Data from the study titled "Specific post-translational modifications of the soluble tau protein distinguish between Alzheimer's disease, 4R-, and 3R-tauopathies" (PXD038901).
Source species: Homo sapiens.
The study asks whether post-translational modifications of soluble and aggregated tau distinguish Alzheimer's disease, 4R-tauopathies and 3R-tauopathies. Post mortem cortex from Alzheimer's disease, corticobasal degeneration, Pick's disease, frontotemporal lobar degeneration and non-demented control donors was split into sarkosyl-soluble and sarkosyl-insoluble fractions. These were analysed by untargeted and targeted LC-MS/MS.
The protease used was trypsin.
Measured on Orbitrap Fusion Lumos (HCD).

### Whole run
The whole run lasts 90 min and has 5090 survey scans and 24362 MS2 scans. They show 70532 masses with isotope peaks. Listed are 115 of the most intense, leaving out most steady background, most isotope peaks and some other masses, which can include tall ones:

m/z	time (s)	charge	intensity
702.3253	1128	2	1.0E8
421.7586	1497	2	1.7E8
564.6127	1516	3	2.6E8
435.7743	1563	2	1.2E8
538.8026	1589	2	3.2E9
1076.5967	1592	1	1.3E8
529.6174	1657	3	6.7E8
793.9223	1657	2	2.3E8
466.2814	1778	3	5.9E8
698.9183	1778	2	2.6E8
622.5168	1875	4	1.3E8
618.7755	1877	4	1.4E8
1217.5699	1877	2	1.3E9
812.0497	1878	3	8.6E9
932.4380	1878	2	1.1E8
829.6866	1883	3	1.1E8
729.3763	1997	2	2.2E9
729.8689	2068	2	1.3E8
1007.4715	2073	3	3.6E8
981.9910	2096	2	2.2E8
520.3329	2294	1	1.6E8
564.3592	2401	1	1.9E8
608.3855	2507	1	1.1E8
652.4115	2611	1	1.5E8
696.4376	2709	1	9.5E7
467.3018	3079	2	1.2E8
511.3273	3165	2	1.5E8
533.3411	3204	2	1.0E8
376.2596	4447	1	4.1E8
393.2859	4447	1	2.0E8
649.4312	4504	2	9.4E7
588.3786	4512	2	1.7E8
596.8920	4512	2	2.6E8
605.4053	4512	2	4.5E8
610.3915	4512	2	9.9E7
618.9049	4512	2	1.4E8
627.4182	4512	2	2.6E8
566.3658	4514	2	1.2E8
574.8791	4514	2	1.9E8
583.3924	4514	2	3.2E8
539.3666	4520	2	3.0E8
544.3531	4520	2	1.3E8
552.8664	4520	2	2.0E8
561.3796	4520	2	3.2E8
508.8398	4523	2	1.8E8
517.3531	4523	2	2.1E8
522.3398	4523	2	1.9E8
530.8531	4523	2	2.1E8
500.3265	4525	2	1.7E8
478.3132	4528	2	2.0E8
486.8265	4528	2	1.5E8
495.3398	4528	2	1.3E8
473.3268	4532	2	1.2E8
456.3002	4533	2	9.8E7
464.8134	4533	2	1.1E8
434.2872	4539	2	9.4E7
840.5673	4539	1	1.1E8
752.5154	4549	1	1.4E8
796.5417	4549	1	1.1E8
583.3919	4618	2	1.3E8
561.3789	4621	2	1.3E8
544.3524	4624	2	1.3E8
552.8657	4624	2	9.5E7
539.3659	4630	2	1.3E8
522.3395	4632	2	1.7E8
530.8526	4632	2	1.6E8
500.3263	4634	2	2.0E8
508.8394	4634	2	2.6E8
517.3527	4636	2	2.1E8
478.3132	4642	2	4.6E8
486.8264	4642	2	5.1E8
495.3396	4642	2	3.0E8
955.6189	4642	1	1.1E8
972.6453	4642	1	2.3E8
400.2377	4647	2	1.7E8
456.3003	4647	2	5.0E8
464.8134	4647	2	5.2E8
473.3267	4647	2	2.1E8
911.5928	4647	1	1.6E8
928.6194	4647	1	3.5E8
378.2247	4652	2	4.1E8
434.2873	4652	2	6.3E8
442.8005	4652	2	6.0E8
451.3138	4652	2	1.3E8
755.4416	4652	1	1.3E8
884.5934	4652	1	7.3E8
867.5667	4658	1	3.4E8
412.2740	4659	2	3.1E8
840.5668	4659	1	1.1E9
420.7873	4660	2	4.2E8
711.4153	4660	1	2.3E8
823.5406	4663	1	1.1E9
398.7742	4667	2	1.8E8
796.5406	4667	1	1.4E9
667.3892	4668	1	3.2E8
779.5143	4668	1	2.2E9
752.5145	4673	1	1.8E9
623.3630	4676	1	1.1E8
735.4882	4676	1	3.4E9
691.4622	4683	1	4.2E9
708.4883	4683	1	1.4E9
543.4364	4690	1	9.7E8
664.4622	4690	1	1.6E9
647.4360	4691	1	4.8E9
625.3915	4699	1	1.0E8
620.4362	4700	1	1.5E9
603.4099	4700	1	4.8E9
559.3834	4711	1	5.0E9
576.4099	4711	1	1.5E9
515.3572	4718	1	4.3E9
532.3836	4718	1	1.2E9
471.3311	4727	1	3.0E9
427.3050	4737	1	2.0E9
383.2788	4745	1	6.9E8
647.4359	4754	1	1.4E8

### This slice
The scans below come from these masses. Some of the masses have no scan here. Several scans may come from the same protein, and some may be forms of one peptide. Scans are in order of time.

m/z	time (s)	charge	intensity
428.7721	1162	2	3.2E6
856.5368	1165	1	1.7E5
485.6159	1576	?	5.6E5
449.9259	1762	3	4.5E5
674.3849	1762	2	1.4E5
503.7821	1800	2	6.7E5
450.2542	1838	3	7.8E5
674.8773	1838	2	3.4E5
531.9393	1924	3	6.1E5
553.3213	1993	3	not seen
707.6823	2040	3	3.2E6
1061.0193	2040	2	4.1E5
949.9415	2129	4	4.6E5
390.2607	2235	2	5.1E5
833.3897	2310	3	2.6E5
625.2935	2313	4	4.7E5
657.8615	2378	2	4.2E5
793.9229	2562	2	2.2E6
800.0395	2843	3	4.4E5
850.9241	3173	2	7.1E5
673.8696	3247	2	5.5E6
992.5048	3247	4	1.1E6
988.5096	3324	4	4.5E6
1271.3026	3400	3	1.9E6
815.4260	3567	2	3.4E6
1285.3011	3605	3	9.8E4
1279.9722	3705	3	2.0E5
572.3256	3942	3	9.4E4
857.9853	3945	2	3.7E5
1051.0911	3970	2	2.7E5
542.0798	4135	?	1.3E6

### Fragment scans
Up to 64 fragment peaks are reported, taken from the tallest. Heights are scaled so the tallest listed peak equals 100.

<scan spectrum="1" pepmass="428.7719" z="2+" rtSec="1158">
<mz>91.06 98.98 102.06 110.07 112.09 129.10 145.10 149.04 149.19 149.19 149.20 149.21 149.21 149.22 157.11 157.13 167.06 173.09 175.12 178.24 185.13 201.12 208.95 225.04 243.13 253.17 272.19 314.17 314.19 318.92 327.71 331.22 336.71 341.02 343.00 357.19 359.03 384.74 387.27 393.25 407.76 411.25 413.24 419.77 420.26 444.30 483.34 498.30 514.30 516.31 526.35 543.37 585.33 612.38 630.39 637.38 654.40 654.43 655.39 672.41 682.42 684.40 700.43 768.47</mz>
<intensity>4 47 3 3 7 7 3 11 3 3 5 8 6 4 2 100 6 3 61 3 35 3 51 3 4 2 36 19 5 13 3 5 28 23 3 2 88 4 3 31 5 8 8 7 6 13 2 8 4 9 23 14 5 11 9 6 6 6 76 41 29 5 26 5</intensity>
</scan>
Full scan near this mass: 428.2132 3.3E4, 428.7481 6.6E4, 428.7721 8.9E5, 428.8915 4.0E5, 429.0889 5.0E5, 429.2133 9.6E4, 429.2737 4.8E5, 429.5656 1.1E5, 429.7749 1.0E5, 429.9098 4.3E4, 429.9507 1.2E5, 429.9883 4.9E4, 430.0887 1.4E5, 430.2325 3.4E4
Peak identities: {"175.12": "y1", "331.22": "y2", "444.30": "y3", "543.37": "y4", "272.19": "y4++", "672.41": "y5", "336.71": "y5++", "393.25": "y6++", "185.13": "b2", "314.17": "b3", "413.24": "b4", "682.42": "b6", "157.11": "y1-H2O", "314.19": "y2-NH3", "526.35": "y4-NH3", "654.40": "y5-H2O", "655.39": "y5-NH3", "327.71": "y5-H2O++", "768.47": "y6-NH3", "384.74": "y6-NH3++", "157.13": "a2", "654.43": "a6", "419.77": "p-H2O++", "420.26": "p-NH3++", "243.13": "IE internal", "498.30": "EVLR internal", "102.06": "imm E", "112.09": "imm R-NH3"}
Matches:
1) AIEVLRR - 0.90

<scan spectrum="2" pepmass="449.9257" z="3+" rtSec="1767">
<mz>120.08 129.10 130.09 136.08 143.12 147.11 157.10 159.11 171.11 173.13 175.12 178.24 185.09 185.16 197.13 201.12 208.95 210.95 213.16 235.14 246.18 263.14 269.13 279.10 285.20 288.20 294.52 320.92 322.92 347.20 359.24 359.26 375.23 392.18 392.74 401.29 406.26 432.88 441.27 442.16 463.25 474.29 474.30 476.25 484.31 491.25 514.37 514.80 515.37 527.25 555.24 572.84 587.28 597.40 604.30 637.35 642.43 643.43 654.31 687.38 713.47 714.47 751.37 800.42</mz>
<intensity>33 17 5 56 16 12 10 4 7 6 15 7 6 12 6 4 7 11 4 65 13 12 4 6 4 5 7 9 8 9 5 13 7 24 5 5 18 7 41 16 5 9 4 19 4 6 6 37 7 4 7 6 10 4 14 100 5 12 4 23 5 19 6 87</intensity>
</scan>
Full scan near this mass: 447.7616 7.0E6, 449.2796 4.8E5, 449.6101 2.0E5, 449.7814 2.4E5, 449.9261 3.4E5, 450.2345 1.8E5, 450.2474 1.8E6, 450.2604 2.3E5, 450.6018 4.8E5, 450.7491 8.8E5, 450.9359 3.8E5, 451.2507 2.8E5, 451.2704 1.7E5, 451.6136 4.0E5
Peak identities: {"175.12": "y1", "347.20": "y3", "476.25": "y4", "604.30": "y5", "751.37": "y6", "484.31": "b4", "597.40": "b5", "587.28": "y5-NH3", "120.08": "imm F"}
Matches:
1) LKELIFQETAR - 0.90
Apparently also in the isolation window: VYYDLVK (2+), giving y1 147.11, y2 246.18, b2 263.14, y3 359.26, y4 474.29, y5 637.35, b5 654.31, y6 800.42

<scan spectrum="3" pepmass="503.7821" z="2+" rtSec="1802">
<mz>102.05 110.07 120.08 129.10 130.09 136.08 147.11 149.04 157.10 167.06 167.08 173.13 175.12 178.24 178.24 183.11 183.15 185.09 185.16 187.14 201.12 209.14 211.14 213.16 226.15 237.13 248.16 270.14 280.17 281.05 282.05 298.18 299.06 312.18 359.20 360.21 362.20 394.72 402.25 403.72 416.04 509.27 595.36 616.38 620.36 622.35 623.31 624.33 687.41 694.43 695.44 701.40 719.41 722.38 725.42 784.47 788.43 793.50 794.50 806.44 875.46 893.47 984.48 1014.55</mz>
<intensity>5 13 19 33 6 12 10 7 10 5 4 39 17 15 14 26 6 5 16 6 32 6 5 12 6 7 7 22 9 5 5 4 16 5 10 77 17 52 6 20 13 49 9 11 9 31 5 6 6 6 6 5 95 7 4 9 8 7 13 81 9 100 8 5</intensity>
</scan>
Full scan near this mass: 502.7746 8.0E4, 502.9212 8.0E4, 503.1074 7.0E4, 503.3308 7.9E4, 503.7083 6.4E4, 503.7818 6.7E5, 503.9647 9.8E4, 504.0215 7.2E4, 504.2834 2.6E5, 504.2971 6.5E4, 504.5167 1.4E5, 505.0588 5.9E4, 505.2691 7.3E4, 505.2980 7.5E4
Peak identities: {"147.11": "y1", "248.16": "y2", "362.20": "y3", "509.27": "y4", "622.35": "y5", "719.41": "y6", "360.21": "y6++", "806.44": "y7", "403.72": "y7++", "893.47": "y8", "201.12": "b2", "129.10": "y1-H2O", "130.09": "y1-NH3", "701.40": "y6-H2O", "788.43": "y7-H2O", "394.72": "y7-H2O++", "875.46": "y8-H2O", "183.11": "b2-H2O", "270.14": "b3-H2O", "173.13": "a2", "167.08": "SP-H2O internal", "183.15": "PL-CO internal", "185.09": "SP internal", "211.14": "PL internal", "280.17": "SPL-H2O internal", "298.18": "SPL internal", "120.08": "imm F"}
Matches:
1) ISSPLFNTK - 0.99
Apparently also in the isolation window: VGIPKETPALTINR (3+), giving b2 157.10, y1 175.12, y3 402.25, y5 616.38, y6 687.41, b7 725.42, y7 784.47, y9 1014.55

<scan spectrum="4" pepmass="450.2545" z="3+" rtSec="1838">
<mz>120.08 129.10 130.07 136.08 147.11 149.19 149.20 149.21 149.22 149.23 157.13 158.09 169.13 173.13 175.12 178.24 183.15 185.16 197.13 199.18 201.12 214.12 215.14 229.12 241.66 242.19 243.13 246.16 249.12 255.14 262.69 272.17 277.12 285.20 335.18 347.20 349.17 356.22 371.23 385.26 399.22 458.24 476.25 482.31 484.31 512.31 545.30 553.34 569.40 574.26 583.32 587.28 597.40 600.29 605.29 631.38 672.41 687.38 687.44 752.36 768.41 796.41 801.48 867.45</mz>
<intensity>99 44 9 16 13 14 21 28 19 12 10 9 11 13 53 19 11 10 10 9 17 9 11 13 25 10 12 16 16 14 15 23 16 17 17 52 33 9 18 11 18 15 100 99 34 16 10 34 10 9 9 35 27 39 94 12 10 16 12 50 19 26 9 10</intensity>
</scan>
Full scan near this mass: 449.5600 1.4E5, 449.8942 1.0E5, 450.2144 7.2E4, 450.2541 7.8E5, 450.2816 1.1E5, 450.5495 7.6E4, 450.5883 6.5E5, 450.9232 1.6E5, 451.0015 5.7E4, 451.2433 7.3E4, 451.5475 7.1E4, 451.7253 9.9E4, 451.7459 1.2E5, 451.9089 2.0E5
Peak identities: {"175.12": "y1", "246.16": "y2", "347.20": "y3", "476.25": "y4", "605.29": "y5", "752.36": "y6", "242.19": "b2", "371.23": "b3", "484.31": "b4", "597.40": "b5", "158.09": "y1-NH3", "458.24": "y4-H2O", "587.28": "y5-H2O", "569.40": "a5", "215.14": "EL-CO internal", "243.13": "EL internal", "249.12": "FE-CO internal", "277.12": "FE internal", "356.22": "ELI internal", "120.08": "imm F"}
Matches:
1) LKELIFEETAR - 0.85
2) another sequence or form - 0.15

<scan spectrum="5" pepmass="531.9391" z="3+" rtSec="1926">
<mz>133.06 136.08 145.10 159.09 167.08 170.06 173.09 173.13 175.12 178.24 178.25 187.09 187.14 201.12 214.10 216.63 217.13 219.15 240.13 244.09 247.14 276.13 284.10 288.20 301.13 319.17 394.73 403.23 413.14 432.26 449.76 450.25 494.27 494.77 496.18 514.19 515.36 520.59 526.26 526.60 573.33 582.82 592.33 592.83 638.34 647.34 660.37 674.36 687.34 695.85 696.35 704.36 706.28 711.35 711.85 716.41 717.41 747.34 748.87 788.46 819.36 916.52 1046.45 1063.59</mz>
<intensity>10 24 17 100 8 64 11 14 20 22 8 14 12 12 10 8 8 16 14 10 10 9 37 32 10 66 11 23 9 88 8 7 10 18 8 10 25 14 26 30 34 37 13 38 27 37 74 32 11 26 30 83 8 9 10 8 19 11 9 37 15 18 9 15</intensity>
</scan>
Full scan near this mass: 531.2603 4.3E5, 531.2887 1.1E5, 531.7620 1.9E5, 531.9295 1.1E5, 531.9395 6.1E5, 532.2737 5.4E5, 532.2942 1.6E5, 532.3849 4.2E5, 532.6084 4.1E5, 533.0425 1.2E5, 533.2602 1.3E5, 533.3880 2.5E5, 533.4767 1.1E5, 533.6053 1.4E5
Peak identities: {"175.12": "y1", "319.17": "y3", "432.26": "y4", "216.63": "y4++", "660.37": "y6", "788.46": "y7", "394.73": "y7++", "916.52": "y8", "1063.59": "y9", "582.82": "y10++", "647.34": "y11++", "704.36": "y12++", "301.13": "b2", "449.76": "y8-H2O++", "450.25": "y8-NH3++", "638.34": "y11-H2O++", "695.85": "y12-NH3++", "284.10": "b2-NH3", "413.14": "b3-NH3", "514.19": "b4-NH3", "1046.45": "b8-NH3", "526.26": "p-NH3+++", "244.09": "NE internal", "276.13": "FQ internal", "159.09": "imm W", "526.60": "p-NH3+++ iso1", "696.35": "y12-NH3++ iso1"}
Matches:
1) WNETFQKEVIGSR - 0.99

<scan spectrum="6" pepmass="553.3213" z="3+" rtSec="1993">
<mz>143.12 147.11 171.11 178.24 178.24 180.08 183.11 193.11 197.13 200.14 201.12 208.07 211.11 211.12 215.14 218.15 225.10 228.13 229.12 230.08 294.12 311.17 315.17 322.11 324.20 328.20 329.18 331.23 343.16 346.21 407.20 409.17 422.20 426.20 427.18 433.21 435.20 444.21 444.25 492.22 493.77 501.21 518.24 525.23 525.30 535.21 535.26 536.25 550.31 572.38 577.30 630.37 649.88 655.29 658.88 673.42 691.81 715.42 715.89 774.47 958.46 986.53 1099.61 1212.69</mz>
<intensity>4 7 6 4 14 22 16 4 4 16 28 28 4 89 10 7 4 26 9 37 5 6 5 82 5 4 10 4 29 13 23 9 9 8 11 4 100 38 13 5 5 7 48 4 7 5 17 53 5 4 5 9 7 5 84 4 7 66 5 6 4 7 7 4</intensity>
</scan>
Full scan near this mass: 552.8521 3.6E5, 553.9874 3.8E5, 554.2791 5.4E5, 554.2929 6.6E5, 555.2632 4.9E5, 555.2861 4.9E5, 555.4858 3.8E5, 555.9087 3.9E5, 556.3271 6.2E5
Peak identities: {"147.11": "y1", "218.15": "y2", "331.23": "y3", "572.38": "y5", "673.42": "y6", "774.47": "y7", "630.37": "y11++", "658.88": "y12++", "715.42": "y13++", "229.12": "b2", "200.14": "y2-H2O", "649.88": "y12-H2O++", "211.11": "b2-H2O", "201.12": "a2"}
Matches:
1) EVIGSRLETTQLLAK - 0.99

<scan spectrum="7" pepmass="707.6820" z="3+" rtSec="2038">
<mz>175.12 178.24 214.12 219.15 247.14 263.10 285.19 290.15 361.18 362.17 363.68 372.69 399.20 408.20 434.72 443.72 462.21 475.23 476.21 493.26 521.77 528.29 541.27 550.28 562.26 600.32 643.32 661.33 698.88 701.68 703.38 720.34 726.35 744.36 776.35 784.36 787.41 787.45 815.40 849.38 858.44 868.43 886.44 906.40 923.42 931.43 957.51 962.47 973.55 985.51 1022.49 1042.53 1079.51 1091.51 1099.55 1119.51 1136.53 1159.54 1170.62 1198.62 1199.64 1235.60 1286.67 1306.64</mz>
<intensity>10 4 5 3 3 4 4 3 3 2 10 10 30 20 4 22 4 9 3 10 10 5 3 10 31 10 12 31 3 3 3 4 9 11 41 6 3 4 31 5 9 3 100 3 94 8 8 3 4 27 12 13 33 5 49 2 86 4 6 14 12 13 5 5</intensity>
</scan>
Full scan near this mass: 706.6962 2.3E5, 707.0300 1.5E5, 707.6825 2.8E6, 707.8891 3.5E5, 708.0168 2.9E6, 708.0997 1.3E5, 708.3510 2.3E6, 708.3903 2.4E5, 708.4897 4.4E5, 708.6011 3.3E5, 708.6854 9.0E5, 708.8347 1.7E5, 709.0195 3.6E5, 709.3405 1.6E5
Peak identities: {"175.12": "y1", "290.15": "y2", "361.18": "y3", "475.23": "y4", "562.26": "y5", "661.33": "y6", "776.35": "y7", "923.42": "y8", "462.21": "y8++", "1022.49": "y9", "1079.51": "y10", "1136.53": "y11", "1235.60": "y12", "1306.64": "y13", "528.29": "b6", "643.32": "b7", "744.36": "b8", "372.69": "b8++", "815.40": "b9", "408.20": "b9++", "886.44": "b10", "443.72": "b10++", "985.51": "b11", "493.26": "b11++", "1042.53": "b12", "521.77": "b12++", "1099.55": "b13", "550.28": "b13++", "1198.62": "b14", "906.40": "y8-NH3", "1119.51": "y11-NH3", "726.35": "b8-H2O", "363.68": "b8-H2O++", "399.20": "b9-H2O++", "868.43": "b10-H2O", "434.72": "b10-H2O++", "541.27": "b13-H2O++", "787.41": "a9", "858.44": "a10", "957.51": "a11", "1170.62": "a14", "701.68": "p-H2O+++", "214.12": "GGV internal", "219.15": "VF-CO internal", "247.14": "VF internal", "263.10": "FD internal", "362.17": "VFD internal"}
Matches:
1) RGTGGVDTAAVGGVFDVSNADR - 0.99
Apparently also in the isolation window: EGRPSGEAFVELESEEEVK (3+), giving y6 720.34, b8 784.36, y7 849.38, b9 931.43, y8 962.47, y9 1091.51, b11 1159.54

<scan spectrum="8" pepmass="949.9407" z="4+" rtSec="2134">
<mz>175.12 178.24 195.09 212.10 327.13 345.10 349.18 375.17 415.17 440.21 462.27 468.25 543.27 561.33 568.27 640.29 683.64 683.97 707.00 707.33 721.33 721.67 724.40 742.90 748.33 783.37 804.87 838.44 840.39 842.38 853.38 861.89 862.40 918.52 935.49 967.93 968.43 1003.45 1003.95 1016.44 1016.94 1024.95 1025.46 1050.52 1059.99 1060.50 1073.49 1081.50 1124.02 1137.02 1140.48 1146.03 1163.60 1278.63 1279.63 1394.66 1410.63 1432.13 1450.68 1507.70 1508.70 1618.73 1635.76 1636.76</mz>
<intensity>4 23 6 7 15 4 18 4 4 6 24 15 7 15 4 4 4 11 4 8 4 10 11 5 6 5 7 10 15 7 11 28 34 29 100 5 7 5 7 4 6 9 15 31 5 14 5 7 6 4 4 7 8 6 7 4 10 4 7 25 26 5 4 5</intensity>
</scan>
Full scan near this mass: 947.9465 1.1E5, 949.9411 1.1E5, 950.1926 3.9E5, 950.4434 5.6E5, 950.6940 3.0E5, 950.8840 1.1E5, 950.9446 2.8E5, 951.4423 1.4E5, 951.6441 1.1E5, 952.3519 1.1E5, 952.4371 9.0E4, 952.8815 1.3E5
Peak identities: {"175.12": "y1", "349.18": "y3", "462.27": "y4", "561.33": "y5", "724.40": "y6", "838.44": "y7", "935.49": "y8", "468.25": "y8++", "1050.52": "y9", "1163.60": "y10", "1278.63": "y11", "1450.68": "y13", "1507.70": "y14", "1635.76": "y15", "195.09": "b2", "415.17": "b4", "543.27": "b5", "842.38": "b8", "640.29": "b11++", "748.33": "b13++", "804.87": "b14++", "861.89": "b15++", "967.93": "b17++", "1024.95": "b18++", "683.64": "b18+++", "1081.50": "b19++", "721.33": "b19+++", "853.38": "b15-NH3++", "1016.44": "b18-NH3++", "1137.02": "b20-NH3++", "212.10": "NP internal", "327.13": "NPD internal", "345.10": "GGDD internal", "375.17": "PNY internal", "440.21": "DLNP internal", "568.27": "PDNLQ internal", "721.67": "b19+++ iso1", "862.40": "b15++ iso1", "968.43": "b17++ iso1", "1016.94": "b18-NH3++ iso1", "1025.46": "b18++ iso1", "1279.63": "y11 iso1", "1508.70": "y14 iso1", "1636.76": "y15 iso1"}
Matches:
1) HGGYKPSDEHK(+43.01)TDLNPDNLQGGDDLDPNYVLSSR - 0.85
2) another sequence or form - 0.15

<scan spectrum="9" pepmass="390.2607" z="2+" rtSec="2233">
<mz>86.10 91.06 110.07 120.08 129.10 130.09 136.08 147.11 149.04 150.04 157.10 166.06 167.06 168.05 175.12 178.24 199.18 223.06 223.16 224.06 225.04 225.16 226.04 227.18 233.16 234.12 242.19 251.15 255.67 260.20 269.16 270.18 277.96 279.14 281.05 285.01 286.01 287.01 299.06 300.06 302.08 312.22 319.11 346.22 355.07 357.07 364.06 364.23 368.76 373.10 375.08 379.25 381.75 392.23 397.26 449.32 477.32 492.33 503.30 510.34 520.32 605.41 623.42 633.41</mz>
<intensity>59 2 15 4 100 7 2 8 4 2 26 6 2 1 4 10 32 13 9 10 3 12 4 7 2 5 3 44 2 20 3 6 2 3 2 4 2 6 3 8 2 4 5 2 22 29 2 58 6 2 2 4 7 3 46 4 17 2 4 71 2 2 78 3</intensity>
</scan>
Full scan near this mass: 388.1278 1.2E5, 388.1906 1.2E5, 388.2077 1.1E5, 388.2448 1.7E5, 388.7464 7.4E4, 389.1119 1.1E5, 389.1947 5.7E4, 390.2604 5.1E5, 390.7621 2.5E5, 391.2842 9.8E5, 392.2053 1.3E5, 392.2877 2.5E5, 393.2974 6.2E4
Peak identities: {"147.11": "y1", "260.20": "y2", "397.26": "y3", "510.34": "y4", "255.67": "y4++", "270.18": "b3", "520.32": "b5", "633.41": "b6", "129.10": "y1-H2O", "130.09": "y1-NH3", "379.25": "y3-H2O", "492.33": "y4-H2O", "242.19": "a3", "605.41": "a6", "381.75": "p-NH3++", "364.23": "LHL internal", "86.10": "imm L/I", "110.07": "imm H"}
Matches:
1) VVALHLK - 0.90

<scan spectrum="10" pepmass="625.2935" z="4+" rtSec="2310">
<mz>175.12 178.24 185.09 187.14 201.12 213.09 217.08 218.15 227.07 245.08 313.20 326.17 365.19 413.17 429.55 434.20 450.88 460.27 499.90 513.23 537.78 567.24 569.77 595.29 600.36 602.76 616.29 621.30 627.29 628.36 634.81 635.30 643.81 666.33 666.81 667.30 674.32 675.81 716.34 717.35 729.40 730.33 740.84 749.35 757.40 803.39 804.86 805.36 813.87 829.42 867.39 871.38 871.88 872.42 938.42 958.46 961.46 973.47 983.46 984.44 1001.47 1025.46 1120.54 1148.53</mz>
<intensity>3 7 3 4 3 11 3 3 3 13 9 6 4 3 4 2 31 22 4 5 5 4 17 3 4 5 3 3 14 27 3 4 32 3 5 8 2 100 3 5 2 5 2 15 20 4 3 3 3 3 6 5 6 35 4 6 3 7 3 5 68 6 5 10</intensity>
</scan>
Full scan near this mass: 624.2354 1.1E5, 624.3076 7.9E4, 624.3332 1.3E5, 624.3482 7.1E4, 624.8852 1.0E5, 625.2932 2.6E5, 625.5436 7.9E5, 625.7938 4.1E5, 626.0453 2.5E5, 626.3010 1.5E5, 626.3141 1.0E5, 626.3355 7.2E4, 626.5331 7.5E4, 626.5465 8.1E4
Peak identities: {"218.15": "y2", "365.19": "y3", "616.29": "y5", "730.33": "y6", "867.39": "y7", "434.20": "y7++", "938.42": "y8", "1025.46": "y9", "513.23": "y9++", "569.77": "y10++", "627.29": "y11++", "675.81": "y12++", "450.88": "y12+++", "749.35": "y13++", "499.90": "y13+++", "813.87": "y14++", "871.38": "y15++", "313.20": "b2", "460.27": "b3", "628.36": "b5", "757.40": "b6", "872.42": "b7", "1001.47": "b8", "1148.53": "b9", "201.12": "y2-NH3", "666.33": "y6-CH4SO", "803.39": "y7-CH4SO", "961.46": "y9-CH4SO", "1120.54": "y10-H2O", "537.78": "y10-CH4SO++", "595.29": "y11-CH4SO++", "643.81": "y12-CH4SO++", "666.81": "y12-H2O++", "667.30": "y12-NH3++", "717.35": "y13-CH4SO++", "740.84": "y13-NH3++", "804.86": "y14-H2O++", "983.46": "b8-H2O", "984.44": "b8-NH3", "600.36": "a5", "729.40": "a6", "973.47": "a8", "185.09": "PD-CO internal", "213.09": "PD internal", "217.08": "ED-CO internal", "227.07": "ED-H2O internal", "245.08": "ED internal", "326.17": "PDL internal", "413.17": "PAED internal", "621.30": "PDLSAH internal", "805.36": "y14-H2O++ iso1", "871.88": "y15++ iso1"}
Matches:
1) (+43.01)-LRFPAEDEFPDLSAHNNHM(+15.99)AK - 0.85
2) another sequence or form - 0.15

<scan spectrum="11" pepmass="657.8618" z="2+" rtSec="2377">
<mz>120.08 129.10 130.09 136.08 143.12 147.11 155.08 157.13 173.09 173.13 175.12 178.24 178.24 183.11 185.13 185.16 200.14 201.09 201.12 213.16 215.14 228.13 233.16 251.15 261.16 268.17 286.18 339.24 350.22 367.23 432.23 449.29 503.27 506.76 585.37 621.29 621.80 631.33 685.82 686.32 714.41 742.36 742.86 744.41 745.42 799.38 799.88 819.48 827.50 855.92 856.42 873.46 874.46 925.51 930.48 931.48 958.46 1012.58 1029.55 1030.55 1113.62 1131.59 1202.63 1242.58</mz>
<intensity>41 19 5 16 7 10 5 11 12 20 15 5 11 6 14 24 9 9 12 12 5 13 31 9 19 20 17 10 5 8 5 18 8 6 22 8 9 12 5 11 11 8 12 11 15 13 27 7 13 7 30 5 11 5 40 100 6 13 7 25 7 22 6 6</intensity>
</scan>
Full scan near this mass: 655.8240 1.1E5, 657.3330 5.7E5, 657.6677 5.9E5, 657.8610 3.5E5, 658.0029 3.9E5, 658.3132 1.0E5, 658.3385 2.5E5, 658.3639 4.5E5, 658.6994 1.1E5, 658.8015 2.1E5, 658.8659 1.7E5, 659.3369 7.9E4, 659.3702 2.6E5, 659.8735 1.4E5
Peak identities: {"175.12": "y1", "432.23": "y3", "503.27": "y4", "631.33": "y5", "744.41": "y6", "873.46": "y7", "930.48": "y8", "1029.55": "y9", "185.13": "b2", "286.18": "b3", "856.42": "y7-NH3", "506.76": "y9-NH3++", "268.17": "b3-H2O", "367.23": "b4-H2O", "157.13": "a2"}
Matches:
1) LATVGELQAAWR - 0.99

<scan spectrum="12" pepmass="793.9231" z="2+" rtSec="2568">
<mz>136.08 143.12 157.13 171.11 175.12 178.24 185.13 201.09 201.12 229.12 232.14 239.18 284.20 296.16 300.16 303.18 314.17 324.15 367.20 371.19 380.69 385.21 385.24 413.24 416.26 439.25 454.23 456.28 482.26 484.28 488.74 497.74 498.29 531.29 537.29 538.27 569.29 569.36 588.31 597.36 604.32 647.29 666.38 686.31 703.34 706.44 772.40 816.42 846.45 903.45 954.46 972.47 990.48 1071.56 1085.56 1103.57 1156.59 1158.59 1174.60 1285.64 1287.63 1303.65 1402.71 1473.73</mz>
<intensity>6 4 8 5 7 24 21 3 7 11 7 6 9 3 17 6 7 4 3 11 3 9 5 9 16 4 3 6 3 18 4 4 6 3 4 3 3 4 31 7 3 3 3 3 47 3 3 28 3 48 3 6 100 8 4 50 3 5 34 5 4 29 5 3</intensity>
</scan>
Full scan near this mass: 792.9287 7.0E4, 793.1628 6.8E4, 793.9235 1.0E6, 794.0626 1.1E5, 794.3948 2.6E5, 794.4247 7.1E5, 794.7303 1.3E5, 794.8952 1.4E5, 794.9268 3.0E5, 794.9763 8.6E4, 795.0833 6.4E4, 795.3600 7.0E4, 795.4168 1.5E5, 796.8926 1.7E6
Peak identities: {"175.12": "y1", "232.14": "y2", "303.18": "y3", "416.26": "y4", "531.29": "y5", "588.31": "y6", "703.34": "y7", "816.42": "y8", "903.45": "y9", "990.48": "y10", "1103.57": "y11", "1174.60": "y12", "1303.65": "y13", "1402.71": "y14", "185.13": "b2", "284.20": "b3", "413.24": "b4", "484.28": "b5", "597.36": "b6", "686.31": "y7-NH3", "972.47": "y10-H2O", "1085.56": "y11-H2O", "1156.59": "y12-H2O", "1285.64": "y13-H2O", "666.38": "b7-H2O", "157.13": "a2", "385.24": "a4", "456.28": "a5", "569.36": "a6", "143.12": "AV-CO internal", "171.11": "AV internal", "201.09": "EA internal", "201.12": "LS internal", "229.12": "VE internal", "296.16": "EAL-H2O internal", "300.16": "AVE internal", "314.17": "EAL internal", "371.19": "AVEA internal"}
Matches:
1) LAVEALSSLDGDLAGR - 0.99

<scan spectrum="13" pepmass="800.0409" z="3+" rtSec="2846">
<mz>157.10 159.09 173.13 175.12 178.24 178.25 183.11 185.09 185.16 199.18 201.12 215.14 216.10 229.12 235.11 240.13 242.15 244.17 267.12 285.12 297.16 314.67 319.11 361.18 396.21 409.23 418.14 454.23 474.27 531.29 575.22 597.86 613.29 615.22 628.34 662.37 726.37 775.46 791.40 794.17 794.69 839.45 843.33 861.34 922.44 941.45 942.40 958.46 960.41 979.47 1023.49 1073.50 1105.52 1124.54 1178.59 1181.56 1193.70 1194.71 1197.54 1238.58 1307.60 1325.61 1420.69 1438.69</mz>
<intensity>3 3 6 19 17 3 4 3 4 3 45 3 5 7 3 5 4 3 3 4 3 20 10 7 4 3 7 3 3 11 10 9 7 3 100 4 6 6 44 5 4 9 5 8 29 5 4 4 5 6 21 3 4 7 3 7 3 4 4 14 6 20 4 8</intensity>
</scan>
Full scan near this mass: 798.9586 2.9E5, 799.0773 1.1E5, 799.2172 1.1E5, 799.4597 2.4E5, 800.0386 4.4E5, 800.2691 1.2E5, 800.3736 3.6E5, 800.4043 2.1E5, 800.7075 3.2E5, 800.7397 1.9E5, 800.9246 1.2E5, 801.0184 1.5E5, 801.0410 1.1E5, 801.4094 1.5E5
Peak identities: no assignments
Matches: none found

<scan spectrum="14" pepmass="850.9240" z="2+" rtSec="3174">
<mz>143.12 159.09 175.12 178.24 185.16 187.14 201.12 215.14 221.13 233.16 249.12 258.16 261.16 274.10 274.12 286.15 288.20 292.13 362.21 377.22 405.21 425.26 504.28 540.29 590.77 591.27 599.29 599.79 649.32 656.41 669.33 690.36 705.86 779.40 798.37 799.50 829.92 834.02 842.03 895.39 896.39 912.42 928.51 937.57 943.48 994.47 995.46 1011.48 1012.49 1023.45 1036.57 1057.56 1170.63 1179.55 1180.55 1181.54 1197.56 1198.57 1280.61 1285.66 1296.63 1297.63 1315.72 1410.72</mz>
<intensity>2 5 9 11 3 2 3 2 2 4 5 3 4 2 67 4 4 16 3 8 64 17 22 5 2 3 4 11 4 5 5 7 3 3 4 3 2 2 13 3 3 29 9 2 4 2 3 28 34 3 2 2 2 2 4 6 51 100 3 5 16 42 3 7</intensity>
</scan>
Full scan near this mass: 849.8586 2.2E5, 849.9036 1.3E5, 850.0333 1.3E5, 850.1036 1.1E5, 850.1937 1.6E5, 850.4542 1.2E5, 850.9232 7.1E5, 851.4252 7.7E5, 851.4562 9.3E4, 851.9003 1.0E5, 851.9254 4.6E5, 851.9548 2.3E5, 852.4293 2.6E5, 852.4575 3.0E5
Peak identities: {"175.12": "y1", "288.20": "y2", "425.26": "y3", "540.29": "y4", "669.33": "y5", "798.37": "y6", "912.42": "y7", "1011.48": "y8", "1197.56": "y9", "599.29": "y9++", "1296.63": "y10", "292.13": "b2", "405.21": "b3", "504.28": "b4", "690.36": "b5", "895.39": "y7-NH3", "994.47": "y8-NH3", "1179.55": "y9-H2O", "1180.55": "y9-NH3", "590.77": "y9-NH3++", "274.12": "b2-H2O", "377.22": "a3", "233.16": "FL-CO internal", "258.16": "VW-CO internal", "261.16": "FL internal", "286.15": "VW internal", "159.09": "imm W", "896.39": "y7-NH3 iso1", "1012.49": "y8 iso1"}
Matches:
1) (+43.01)-TFLVWVNEEDHLR - 0.90

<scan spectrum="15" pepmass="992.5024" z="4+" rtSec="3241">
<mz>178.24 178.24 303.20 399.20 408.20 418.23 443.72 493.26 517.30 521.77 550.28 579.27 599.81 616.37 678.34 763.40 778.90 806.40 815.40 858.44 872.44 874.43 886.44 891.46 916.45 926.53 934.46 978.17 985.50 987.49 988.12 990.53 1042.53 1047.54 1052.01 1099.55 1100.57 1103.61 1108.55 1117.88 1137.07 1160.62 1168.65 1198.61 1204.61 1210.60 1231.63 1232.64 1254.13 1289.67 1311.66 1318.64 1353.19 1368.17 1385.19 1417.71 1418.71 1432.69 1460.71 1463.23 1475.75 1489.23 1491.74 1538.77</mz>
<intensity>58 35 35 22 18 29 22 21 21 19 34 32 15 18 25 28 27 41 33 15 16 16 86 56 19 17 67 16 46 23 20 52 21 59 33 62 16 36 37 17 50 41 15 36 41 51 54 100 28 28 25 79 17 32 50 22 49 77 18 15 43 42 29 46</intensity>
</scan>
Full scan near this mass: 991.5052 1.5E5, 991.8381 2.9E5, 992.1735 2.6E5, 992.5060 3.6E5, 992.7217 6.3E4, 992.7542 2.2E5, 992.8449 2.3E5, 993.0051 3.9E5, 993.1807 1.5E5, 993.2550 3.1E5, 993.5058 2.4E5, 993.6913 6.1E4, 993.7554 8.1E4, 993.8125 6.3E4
Compared with scan 7, the neutral mass is about 1845.96 Da heavier. The peaks in common include scan 7's b10++, b11, b11++, b12, b12++, b13, b13++ and b14. Shifted by that mass, divided by the ion's charge: that scan's y8++ to 1385.19 (y25++ here).
Peak identities: {"303.20": "y3", "418.23": "y4", "517.30": "y5", "616.37": "y6", "763.40": "y7", "891.46": "y8", "990.53": "y9", "1103.61": "y10", "1204.61": "y22++", "1311.66": "y24++", "1385.19": "y25++", "1463.23": "y27++", "1491.74": "y28++", "815.40": "b9", "408.20": "b9++", "886.44": "b10", "443.72": "b10++", "985.50": "b11", "493.26": "b11++", "1042.53": "b12", "521.77": "b12++", "1099.55": "b13", "550.28": "b13++", "1198.61": "b14", "599.81": "b14++", "1460.71": "b16", "916.45": "b20++", "1052.01": "b22++", "1108.55": "b23++", "1137.07": "b24++", "1210.60": "b25++", "1318.64": "b27++", "1368.17": "b28++", "1432.69": "b29++", "1489.23": "b30++", "1538.77": "b31++", "1117.88": "b33+++", "874.43": "y8-NH3", "926.53": "y9-CH4SO", "1168.65": "y11-CH4SO", "1353.19": "y25-CH4SO++", "399.20": "b9-H2O++", "858.44": "a10"}
Matches:
1) RGTGGVDTAAVGGVFDVSNADRLGFSEVELVQM(+15.99)VVDGVK - 0.99

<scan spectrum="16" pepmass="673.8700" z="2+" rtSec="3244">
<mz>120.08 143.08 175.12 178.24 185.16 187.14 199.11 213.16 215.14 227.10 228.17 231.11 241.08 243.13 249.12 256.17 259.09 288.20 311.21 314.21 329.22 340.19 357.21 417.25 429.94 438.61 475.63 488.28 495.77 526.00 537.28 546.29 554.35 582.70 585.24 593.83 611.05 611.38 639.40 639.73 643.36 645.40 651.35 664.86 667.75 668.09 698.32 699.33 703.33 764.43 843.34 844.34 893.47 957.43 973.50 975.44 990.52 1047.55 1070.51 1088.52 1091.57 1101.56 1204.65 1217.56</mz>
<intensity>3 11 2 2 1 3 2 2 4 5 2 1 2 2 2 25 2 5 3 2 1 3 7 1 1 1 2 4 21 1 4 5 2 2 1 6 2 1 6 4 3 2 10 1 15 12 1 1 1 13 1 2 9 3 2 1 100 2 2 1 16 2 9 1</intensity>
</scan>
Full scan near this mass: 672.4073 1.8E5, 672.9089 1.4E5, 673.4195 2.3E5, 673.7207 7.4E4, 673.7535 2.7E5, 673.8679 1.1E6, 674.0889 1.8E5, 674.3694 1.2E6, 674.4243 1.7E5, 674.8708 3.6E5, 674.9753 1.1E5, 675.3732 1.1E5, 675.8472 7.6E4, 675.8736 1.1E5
Peak identities: {"175.12": "y1", "288.20": "y2", "417.25": "y3", "488.28": "y4", "651.35": "y5", "764.43": "y6", "893.47": "y7", "990.52": "y8", "495.77": "y8++", "1091.57": "y9", "546.29": "y9++", "1204.65": "y10", "143.08": "b1", "256.17": "b2", "357.21": "b3", "973.50": "y8-NH3", "537.28": "y9-H2O++", "593.83": "y10-H2O++", "228.17": "a2", "329.22": "a3", "664.86": "p-H2O++", "187.14": "LT-CO internal", "199.11": "TP internal", "215.14": "LT internal", "227.10": "PE internal", "243.13": "EL internal", "340.19": "PEL internal", "703.33": "PELYAE internal"}
Matches:
1) (+43.01)-VLTPELYAELR - 0.85
2) another sequence or form - 0.15

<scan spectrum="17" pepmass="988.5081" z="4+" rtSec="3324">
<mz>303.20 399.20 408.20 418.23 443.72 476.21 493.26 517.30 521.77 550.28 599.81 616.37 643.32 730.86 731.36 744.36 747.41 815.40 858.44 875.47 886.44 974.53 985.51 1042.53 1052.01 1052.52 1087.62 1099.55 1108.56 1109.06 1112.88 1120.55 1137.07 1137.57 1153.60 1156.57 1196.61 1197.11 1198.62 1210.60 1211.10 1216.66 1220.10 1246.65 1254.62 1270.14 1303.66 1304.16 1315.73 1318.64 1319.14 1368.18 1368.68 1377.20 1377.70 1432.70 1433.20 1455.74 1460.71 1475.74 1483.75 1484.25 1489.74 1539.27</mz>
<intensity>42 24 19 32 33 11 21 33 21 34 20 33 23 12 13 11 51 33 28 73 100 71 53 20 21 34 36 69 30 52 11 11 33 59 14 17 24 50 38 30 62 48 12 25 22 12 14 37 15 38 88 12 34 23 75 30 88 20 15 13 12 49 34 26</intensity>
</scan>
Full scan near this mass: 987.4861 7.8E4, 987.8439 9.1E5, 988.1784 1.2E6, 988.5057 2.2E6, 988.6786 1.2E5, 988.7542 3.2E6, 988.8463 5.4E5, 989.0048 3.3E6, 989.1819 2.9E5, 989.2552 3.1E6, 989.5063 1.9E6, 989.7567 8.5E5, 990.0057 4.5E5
Relative to scan 15, the neutral mass is about 15.98 Da lighter. The peaks in common include that scan's b25++, b27++, b28++, b29++, y3, y4, y5 and y6. Moved by the same mass, divided by the ion's charge: that scan's y7 to 747.41, y8 to 875.47, y9 to 974.53, y10 to 1087.62, y22++ to 1196.61.
Peak identities: {"303.20": "y3", "418.23": "y4", "517.30": "y5", "616.37": "y6", "747.41": "y7", "875.47": "y8", "974.53": "y9", "1087.62": "y10", "1216.66": "y11", "1315.73": "y12", "1196.61": "y22++", "1303.66": "y24++", "1377.20": "y25++", "1483.75": "y28++", "643.32": "b7", "744.36": "b8", "815.40": "b9", "408.20": "b9++", "886.44": "b10", "443.72": "b10++", "985.51": "b11", "493.26": "b11++", "1042.53": "b12", "521.77": "b12++", "1099.55": "b13", "550.28": "b13++", "1198.62": "b14", "599.81": "b14++", "1460.71": "b16", "730.86": "b16++", "1052.01": "b22++", "1108.56": "b23++", "1137.07": "b24++", "1210.60": "b25++", "1318.64": "b27++", "1368.18": "b28++", "1432.70": "b29++", "858.44": "y8-NH3", "1368.68": "y25-NH3++", "399.20": "b9-H2O++", "731.36": "b16++ iso1", "1052.52": "b22++ iso1", "1109.06": "b23++ iso1", "1137.57": "b24++ iso1", "1197.11": "y22++ iso1", "1211.10": "b25++ iso1", "1304.16": "y24++ iso1", "1319.14": "b27++ iso1", "1377.70": "y25++ iso1", "1433.20": "b29++ iso1"}
Matches:
1) RGTGGVDTAAVGGVFDVSNADRLGFSEVELVQMVVDGVK - 0.99

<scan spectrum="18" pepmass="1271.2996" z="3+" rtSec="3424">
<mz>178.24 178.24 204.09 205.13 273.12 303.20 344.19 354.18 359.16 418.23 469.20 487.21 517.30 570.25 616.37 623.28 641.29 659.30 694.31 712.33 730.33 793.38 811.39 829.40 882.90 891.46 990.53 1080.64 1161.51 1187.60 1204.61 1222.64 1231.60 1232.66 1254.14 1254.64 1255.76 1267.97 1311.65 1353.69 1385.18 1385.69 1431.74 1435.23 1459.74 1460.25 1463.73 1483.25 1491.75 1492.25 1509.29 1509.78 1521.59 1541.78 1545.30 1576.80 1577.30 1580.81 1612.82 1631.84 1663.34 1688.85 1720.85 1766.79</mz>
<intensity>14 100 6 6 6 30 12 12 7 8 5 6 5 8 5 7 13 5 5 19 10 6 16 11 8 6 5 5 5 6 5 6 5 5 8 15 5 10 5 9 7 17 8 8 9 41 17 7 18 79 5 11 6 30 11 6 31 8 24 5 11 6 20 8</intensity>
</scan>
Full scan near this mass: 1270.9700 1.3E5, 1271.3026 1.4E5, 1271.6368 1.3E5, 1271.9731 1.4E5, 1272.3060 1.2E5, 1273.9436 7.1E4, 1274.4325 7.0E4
Peak identities: {"303.20": "y3", "418.23": "y4", "517.30": "y5", "616.37": "y6", "891.46": "y8", "990.53": "y9", "1232.66": "y11", "1254.64": "y23++", "1385.69": "y25++", "1435.23": "y26++", "1463.73": "y27++", "1492.25": "y28++", "1541.78": "y29++", "1577.30": "y30++", "1612.82": "y31++", "1663.34": "y32++", "1720.85": "y33++", "273.12": "b4", "487.21": "b6", "659.30": "b8", "730.33": "b9", "829.40": "b10", "1222.64": "y23-CH4SO++", "1353.69": "y25-CH4SO++", "1431.74": "y27-CH4SO++", "1460.25": "y28-CH4SO++", "1483.25": "y28-H2O++", "1509.78": "y29-CH4SO++", "1545.30": "y30-CH4SO++", "1580.81": "y31-CH4SO++", "1688.85": "y33-CH4SO++", "354.18": "b5-H2O", "469.20": "b6-H2O", "570.25": "b7-H2O", "641.29": "b8-H2O", "712.33": "b9-H2O", "811.39": "b10-H2O", "359.16": "DTAA internal"}
Matches:
1) GTGGVDTAAVGGVFDVSN(+0.98)ADRLGFSEVELVQM(+15.99)VVDGVK - 0.35
2) another sequence or form - 0.65

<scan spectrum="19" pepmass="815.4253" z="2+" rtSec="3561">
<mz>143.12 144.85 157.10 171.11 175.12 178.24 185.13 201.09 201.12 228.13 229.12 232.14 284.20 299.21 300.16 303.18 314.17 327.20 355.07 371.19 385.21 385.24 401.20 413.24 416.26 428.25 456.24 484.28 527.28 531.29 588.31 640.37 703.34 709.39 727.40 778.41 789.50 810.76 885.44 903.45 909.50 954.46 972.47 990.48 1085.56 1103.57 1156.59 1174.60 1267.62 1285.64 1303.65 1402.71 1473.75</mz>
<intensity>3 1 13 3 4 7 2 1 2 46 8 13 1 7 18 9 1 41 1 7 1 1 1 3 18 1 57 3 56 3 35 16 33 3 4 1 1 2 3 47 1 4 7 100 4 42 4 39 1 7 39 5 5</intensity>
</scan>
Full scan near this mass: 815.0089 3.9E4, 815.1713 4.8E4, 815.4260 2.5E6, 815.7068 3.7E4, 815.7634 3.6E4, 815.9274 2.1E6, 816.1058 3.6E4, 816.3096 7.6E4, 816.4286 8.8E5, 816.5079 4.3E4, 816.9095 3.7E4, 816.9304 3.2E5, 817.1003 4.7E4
Relative to scan 12, the neutral mass is about 43.00 Da heavier. The peaks in common include scan 12's y6, y7, y9, y10, y11, y12, y13 and y14. Moved by the same mass: that scan's b2 to 228.13, b3 to 327.20, b4 to 456.24, b5 to 527.28, b6 to 640.37.
Peak identities: {"175.12": "y1", "232.14": "y2", "303.18": "y3", "416.26": "y4", "531.29": "y5", "588.31": "y6", "703.34": "y7", "903.45": "y9", "990.48": "y10", "1103.57": "y11", "1174.60": "y12", "1303.65": "y13", "1402.71": "y14", "1473.75": "y15", "157.10": "b1", "228.13": "b2", "327.20": "b3", "456.24": "b4", "527.28": "b5", "640.37": "b6", "727.40": "b7", "885.44": "y9-H2O", "972.47": "y10-H2O", "1085.56": "y11-H2O", "1156.59": "y12-H2O", "1285.64": "y13-H2O", "709.39": "b7-H2O", "909.50": "b9-H2O", "299.21": "a3", "428.25": "a4", "143.12": "AV-CO internal", "171.11": "AV internal", "185.13": "AL internal", "201.09": "EA internal", "201.12": "LS internal", "229.12": "VE internal", "300.16": "AVE internal", "314.17": "EAL internal", "371.19": "AVEA internal", "401.20": "EALS internal", "413.24": "VEAL internal"}
Matches:
1) (+43.01)-LAVEALSSLDGDLAGR - 0.90

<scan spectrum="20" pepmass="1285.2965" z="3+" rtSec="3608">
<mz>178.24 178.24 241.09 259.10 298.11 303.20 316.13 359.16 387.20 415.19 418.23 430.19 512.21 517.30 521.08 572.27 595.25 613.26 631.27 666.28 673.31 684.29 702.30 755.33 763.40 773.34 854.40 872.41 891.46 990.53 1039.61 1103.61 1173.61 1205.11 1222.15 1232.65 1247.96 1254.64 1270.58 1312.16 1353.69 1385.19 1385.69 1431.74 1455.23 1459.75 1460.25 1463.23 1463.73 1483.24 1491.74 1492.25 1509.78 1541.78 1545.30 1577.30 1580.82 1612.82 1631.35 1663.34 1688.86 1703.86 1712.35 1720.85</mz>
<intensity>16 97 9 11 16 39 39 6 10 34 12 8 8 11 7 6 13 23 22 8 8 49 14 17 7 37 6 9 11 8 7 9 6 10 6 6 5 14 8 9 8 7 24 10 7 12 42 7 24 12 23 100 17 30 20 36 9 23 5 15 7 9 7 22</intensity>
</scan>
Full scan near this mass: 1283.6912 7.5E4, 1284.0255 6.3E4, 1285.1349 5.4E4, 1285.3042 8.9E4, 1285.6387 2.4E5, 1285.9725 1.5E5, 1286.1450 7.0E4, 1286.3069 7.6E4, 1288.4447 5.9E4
Peak identities: {"303.20": "y3", "418.23": "y4", "517.30": "y5", "763.40": "y7", "891.46": "y8", "990.53": "y9", "1103.61": "y10", "1232.65": "y11", "1385.19": "y25++", "1463.23": "y27++", "1491.74": "y28++", "259.10": "b3", "316.13": "b4", "415.19": "b5", "631.27": "b7", "702.30": "b8", "773.34": "b9", "872.41": "b10", "1039.61": "y10-CH4SO", "1459.75": "y28-CH4SO++", "1483.24": "y28-NH3++", "241.09": "b3-H2O", "298.11": "b4-H2O", "512.21": "b6-H2O", "613.26": "b7-H2O", "684.29": "b8-H2O", "755.33": "b9-H2O", "854.40": "b10-H2O", "387.20": "a5", "359.16": "DTAA internal", "1463.73": "y27++ iso1"}
Matches:
1) (+43.01)-GTGGVDTAAVGGVFDVSNADRLGFSEVELVQM(+15.99)VVDGVK - 0.40
2) another sequence or form - 0.60

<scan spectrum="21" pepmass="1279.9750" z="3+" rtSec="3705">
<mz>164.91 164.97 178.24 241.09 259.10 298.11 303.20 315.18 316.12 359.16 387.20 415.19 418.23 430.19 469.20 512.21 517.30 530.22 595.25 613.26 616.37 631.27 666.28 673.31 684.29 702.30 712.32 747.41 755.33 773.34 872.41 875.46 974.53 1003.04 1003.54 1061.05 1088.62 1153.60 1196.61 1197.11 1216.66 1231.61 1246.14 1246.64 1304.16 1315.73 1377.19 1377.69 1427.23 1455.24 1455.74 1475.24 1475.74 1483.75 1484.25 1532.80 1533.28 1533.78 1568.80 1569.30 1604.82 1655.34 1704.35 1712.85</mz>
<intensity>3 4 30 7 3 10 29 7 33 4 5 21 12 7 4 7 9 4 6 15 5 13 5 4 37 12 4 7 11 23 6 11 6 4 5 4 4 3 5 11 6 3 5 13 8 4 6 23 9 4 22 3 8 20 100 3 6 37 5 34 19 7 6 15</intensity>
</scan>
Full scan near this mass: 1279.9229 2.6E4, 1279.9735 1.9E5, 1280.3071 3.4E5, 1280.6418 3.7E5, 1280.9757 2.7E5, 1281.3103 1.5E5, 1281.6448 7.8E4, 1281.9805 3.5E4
Compared with scan 17, this peptide measures about 113.10 Da lighter. Shared peaks include scan 17's y7, y8, y9, y11, y12, y22++, y25++ and y28++. Moved by the same mass: that scan's b7 to 530.22 (b6 here), b8 to 631.27 (b7 here), b9 to 702.30 (b8 here), b10 to 773.34 (b9 here), b11 to 872.41 (b10 here).
Peak identities: {"303.20": "y3", "418.23": "y4", "517.30": "y5", "616.37": "y6", "747.41": "y7", "875.46": "y8", "974.53": "y9", "1216.66": "y11", "1315.73": "y12", "1003.04": "y18++", "1196.61": "y22++", "1246.14": "y23++", "1377.19": "y25++", "1455.24": "y27++", "1483.75": "y28++", "1533.28": "y29++", "1568.80": "y30++", "259.10": "b3", "316.12": "b4", "415.19": "b5", "530.22": "b6", "631.27": "b7", "702.30": "b8", "773.34": "b9", "872.41": "b10", "1475.24": "y28-NH3++", "241.09": "b3-H2O", "298.11": "b4-H2O", "512.21": "b6-H2O", "613.26": "b7-H2O", "684.29": "b8-H2O", "755.33": "b9-H2O", "387.20": "a5", "359.16": "DTAA internal", "1003.54": "y18++ iso1", "1197.11": "y22++ iso1", "1246.64": "y23++ iso1", "1475.74": "y28-NH3++ iso1"}
Matches:
1) (+43.01)-GTGGVDTAAVGGVFDVSNADRLGFSEVELVQMVVDGVK - 0.85
2) another sequence or form - 0.15

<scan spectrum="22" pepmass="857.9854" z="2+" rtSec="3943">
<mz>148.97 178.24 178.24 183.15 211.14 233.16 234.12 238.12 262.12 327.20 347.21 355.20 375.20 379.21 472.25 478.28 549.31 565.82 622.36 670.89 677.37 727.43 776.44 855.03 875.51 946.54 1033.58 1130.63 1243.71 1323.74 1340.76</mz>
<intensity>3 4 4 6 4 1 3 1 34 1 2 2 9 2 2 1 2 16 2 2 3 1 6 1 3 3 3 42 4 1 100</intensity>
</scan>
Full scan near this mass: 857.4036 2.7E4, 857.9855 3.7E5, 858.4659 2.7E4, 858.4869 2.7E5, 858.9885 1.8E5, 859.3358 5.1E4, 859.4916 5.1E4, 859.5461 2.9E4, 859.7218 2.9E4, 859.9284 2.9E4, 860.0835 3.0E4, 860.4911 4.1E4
Peak identities: {"379.21": "y3", "478.28": "y4", "549.31": "y5", "677.37": "y6", "776.44": "y7", "875.51": "y8", "946.54": "y9", "1033.58": "y10", "1130.63": "y11", "565.82": "y11++", "1243.71": "y12", "622.36": "y12++", "1340.76": "y13", "670.89": "y13++", "727.43": "y14++", "262.12": "b2", "375.20": "b3", "472.25": "b4", "1323.74": "y13-NH3", "234.12": "a2", "347.21": "a3", "183.15": "IP-CO internal", "211.14": "IP internal", "327.20": "VVQ internal", "355.20": "PSAV internal"}
Matches:
1) (+43.01)-AFIPLPSAVVQAVFGR - 0.85
2) another sequence or form - 0.15

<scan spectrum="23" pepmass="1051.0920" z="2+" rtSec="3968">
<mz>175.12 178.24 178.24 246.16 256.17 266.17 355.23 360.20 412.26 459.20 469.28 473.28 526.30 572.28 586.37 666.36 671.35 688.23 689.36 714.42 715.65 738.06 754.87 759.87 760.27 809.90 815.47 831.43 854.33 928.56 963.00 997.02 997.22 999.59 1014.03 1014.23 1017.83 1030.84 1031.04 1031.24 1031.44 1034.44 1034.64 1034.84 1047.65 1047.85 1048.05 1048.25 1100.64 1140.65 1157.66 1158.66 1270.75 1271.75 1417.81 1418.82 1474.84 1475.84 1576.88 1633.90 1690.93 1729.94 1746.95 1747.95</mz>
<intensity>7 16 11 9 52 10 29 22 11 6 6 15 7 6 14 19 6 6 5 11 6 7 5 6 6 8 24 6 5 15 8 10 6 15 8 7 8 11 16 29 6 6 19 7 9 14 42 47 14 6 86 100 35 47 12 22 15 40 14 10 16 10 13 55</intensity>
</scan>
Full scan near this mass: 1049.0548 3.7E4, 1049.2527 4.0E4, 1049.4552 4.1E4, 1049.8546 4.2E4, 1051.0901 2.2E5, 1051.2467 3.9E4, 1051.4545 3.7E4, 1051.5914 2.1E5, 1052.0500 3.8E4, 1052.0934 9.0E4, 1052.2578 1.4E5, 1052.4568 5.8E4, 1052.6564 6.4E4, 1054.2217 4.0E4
Peak identities: {"175.12": "y1", "246.16": "y2", "360.20": "y3", "473.28": "y4", "586.37": "y5", "714.42": "y6", "815.47": "y7", "928.56": "y8", "999.59": "y9", "1100.64": "y10", "1157.66": "y11", "1270.75": "y12", "1417.81": "y13", "1474.84": "y14", "1746.95": "y18", "256.17": "b2", "355.23": "b3", "412.26": "b4", "469.28": "b5", "526.30": "b6", "831.43": "b9", "666.36": "b8-H2O", "1158.66": "y11 iso1", "1271.75": "y12 iso1"}
Matches:
1) (+43.01)-VLVGGGTGFIGTALTQLLNAR - 0.85
2) another sequence or form - 0.15

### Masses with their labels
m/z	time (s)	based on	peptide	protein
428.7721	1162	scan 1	AIEVLRR	-
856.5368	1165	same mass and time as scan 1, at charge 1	AIEVLRR	-
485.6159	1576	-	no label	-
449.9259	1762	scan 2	LKELIFQETAR	MAPK3
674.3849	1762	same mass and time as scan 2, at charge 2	LKELIFQETAR	MAPK3
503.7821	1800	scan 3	ISSPLFNTK	OGT
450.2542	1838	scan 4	LKELIFEETAR	-
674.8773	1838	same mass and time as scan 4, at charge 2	LKELIFEETAR	-
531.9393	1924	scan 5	WNETFQKEVIGSR	SDR39U1
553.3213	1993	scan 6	EVIGSRLETTQLLAK	SDR39U1
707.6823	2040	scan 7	RGTGGVDTAAVGGVFDVSNADR	CKB
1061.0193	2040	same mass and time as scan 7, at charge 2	RGTGGVDTAAVGGVFDVSNADR	CKB
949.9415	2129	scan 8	HGGYKPSDEHK(+43.01)TDLNPDNLQGGDDLDPNYVLSSR	CKB
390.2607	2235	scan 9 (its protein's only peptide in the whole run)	VVALHLK	TTF2 (rests on one peptide)
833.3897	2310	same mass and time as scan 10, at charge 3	(+43.01)-LRFPAEDEFPDLSAHNNHM(+15.99)AK	CKB
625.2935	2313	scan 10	(+43.01)-LRFPAEDEFPDLSAHNNHM(+15.99)AK	CKB
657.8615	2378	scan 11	LATVGELQAAWR	VCAN
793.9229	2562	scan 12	LAVEALSSLDGDLAGR	CKB
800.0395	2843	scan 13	no label	-
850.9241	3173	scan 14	(+43.01)-TFLVWVNEEDHLR	CKB
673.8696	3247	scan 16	(+43.01)-VLTPELYAELR	CKB
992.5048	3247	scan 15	RGTGGVDTAAVGGVFDVSNADRLGFSEVELVQM(+15.99)VVDGVK	CKB
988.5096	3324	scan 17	RGTGGVDTAAVGGVFDVSNADRLGFSEVELVQMVVDGVK	CKB
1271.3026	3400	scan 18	GTGGVDTAAVGGVFDVSN(+0.98)ADRLGFSEVELVQM(+15.99)VVDGVK (only a guess)	CKB, if the peptide is right
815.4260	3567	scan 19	(+43.01)-LAVEALSSLDGDLAGR	CKB
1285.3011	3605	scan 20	(+43.01)-GTGGVDTAAVGGVFDVSNADRLGFSEVELVQM(+15.99)VVDGVK (only a guess)	CKB, if the peptide is right
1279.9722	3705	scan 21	(+43.01)-GTGGVDTAAVGGVFDVSNADRLGFSEVELVQMVVDGVK	CKB
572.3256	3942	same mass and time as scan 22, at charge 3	(+43.01)-AFIPLPSAVVQAVFGR	SDR39U1
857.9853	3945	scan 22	(+43.01)-AFIPLPSAVVQAVFGR	SDR39U1
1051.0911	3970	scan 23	(+43.01)-VLVGGGTGFIGTALTQLLNAR	SDR39U1
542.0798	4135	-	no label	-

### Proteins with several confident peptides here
- Scans 5, 6, 22 and 23: 4 peptides of Epimerase family protein SDR39U1 (SDR39U1, Q9NRG7). These scans cover residues 3-23, 70-91 and 240-255 of its 293 residues.
- Scans 7, 8, 10, 12, 14, 15, 16, 17, 19 and 21: 8 peptides of Creatine kinase B-type (CKB, P12277). These scans cover residues 12-43, 97-130, 157-172, 224-236 and 320-358 of its 381 residues. Scans 18 and 20 may belong here too.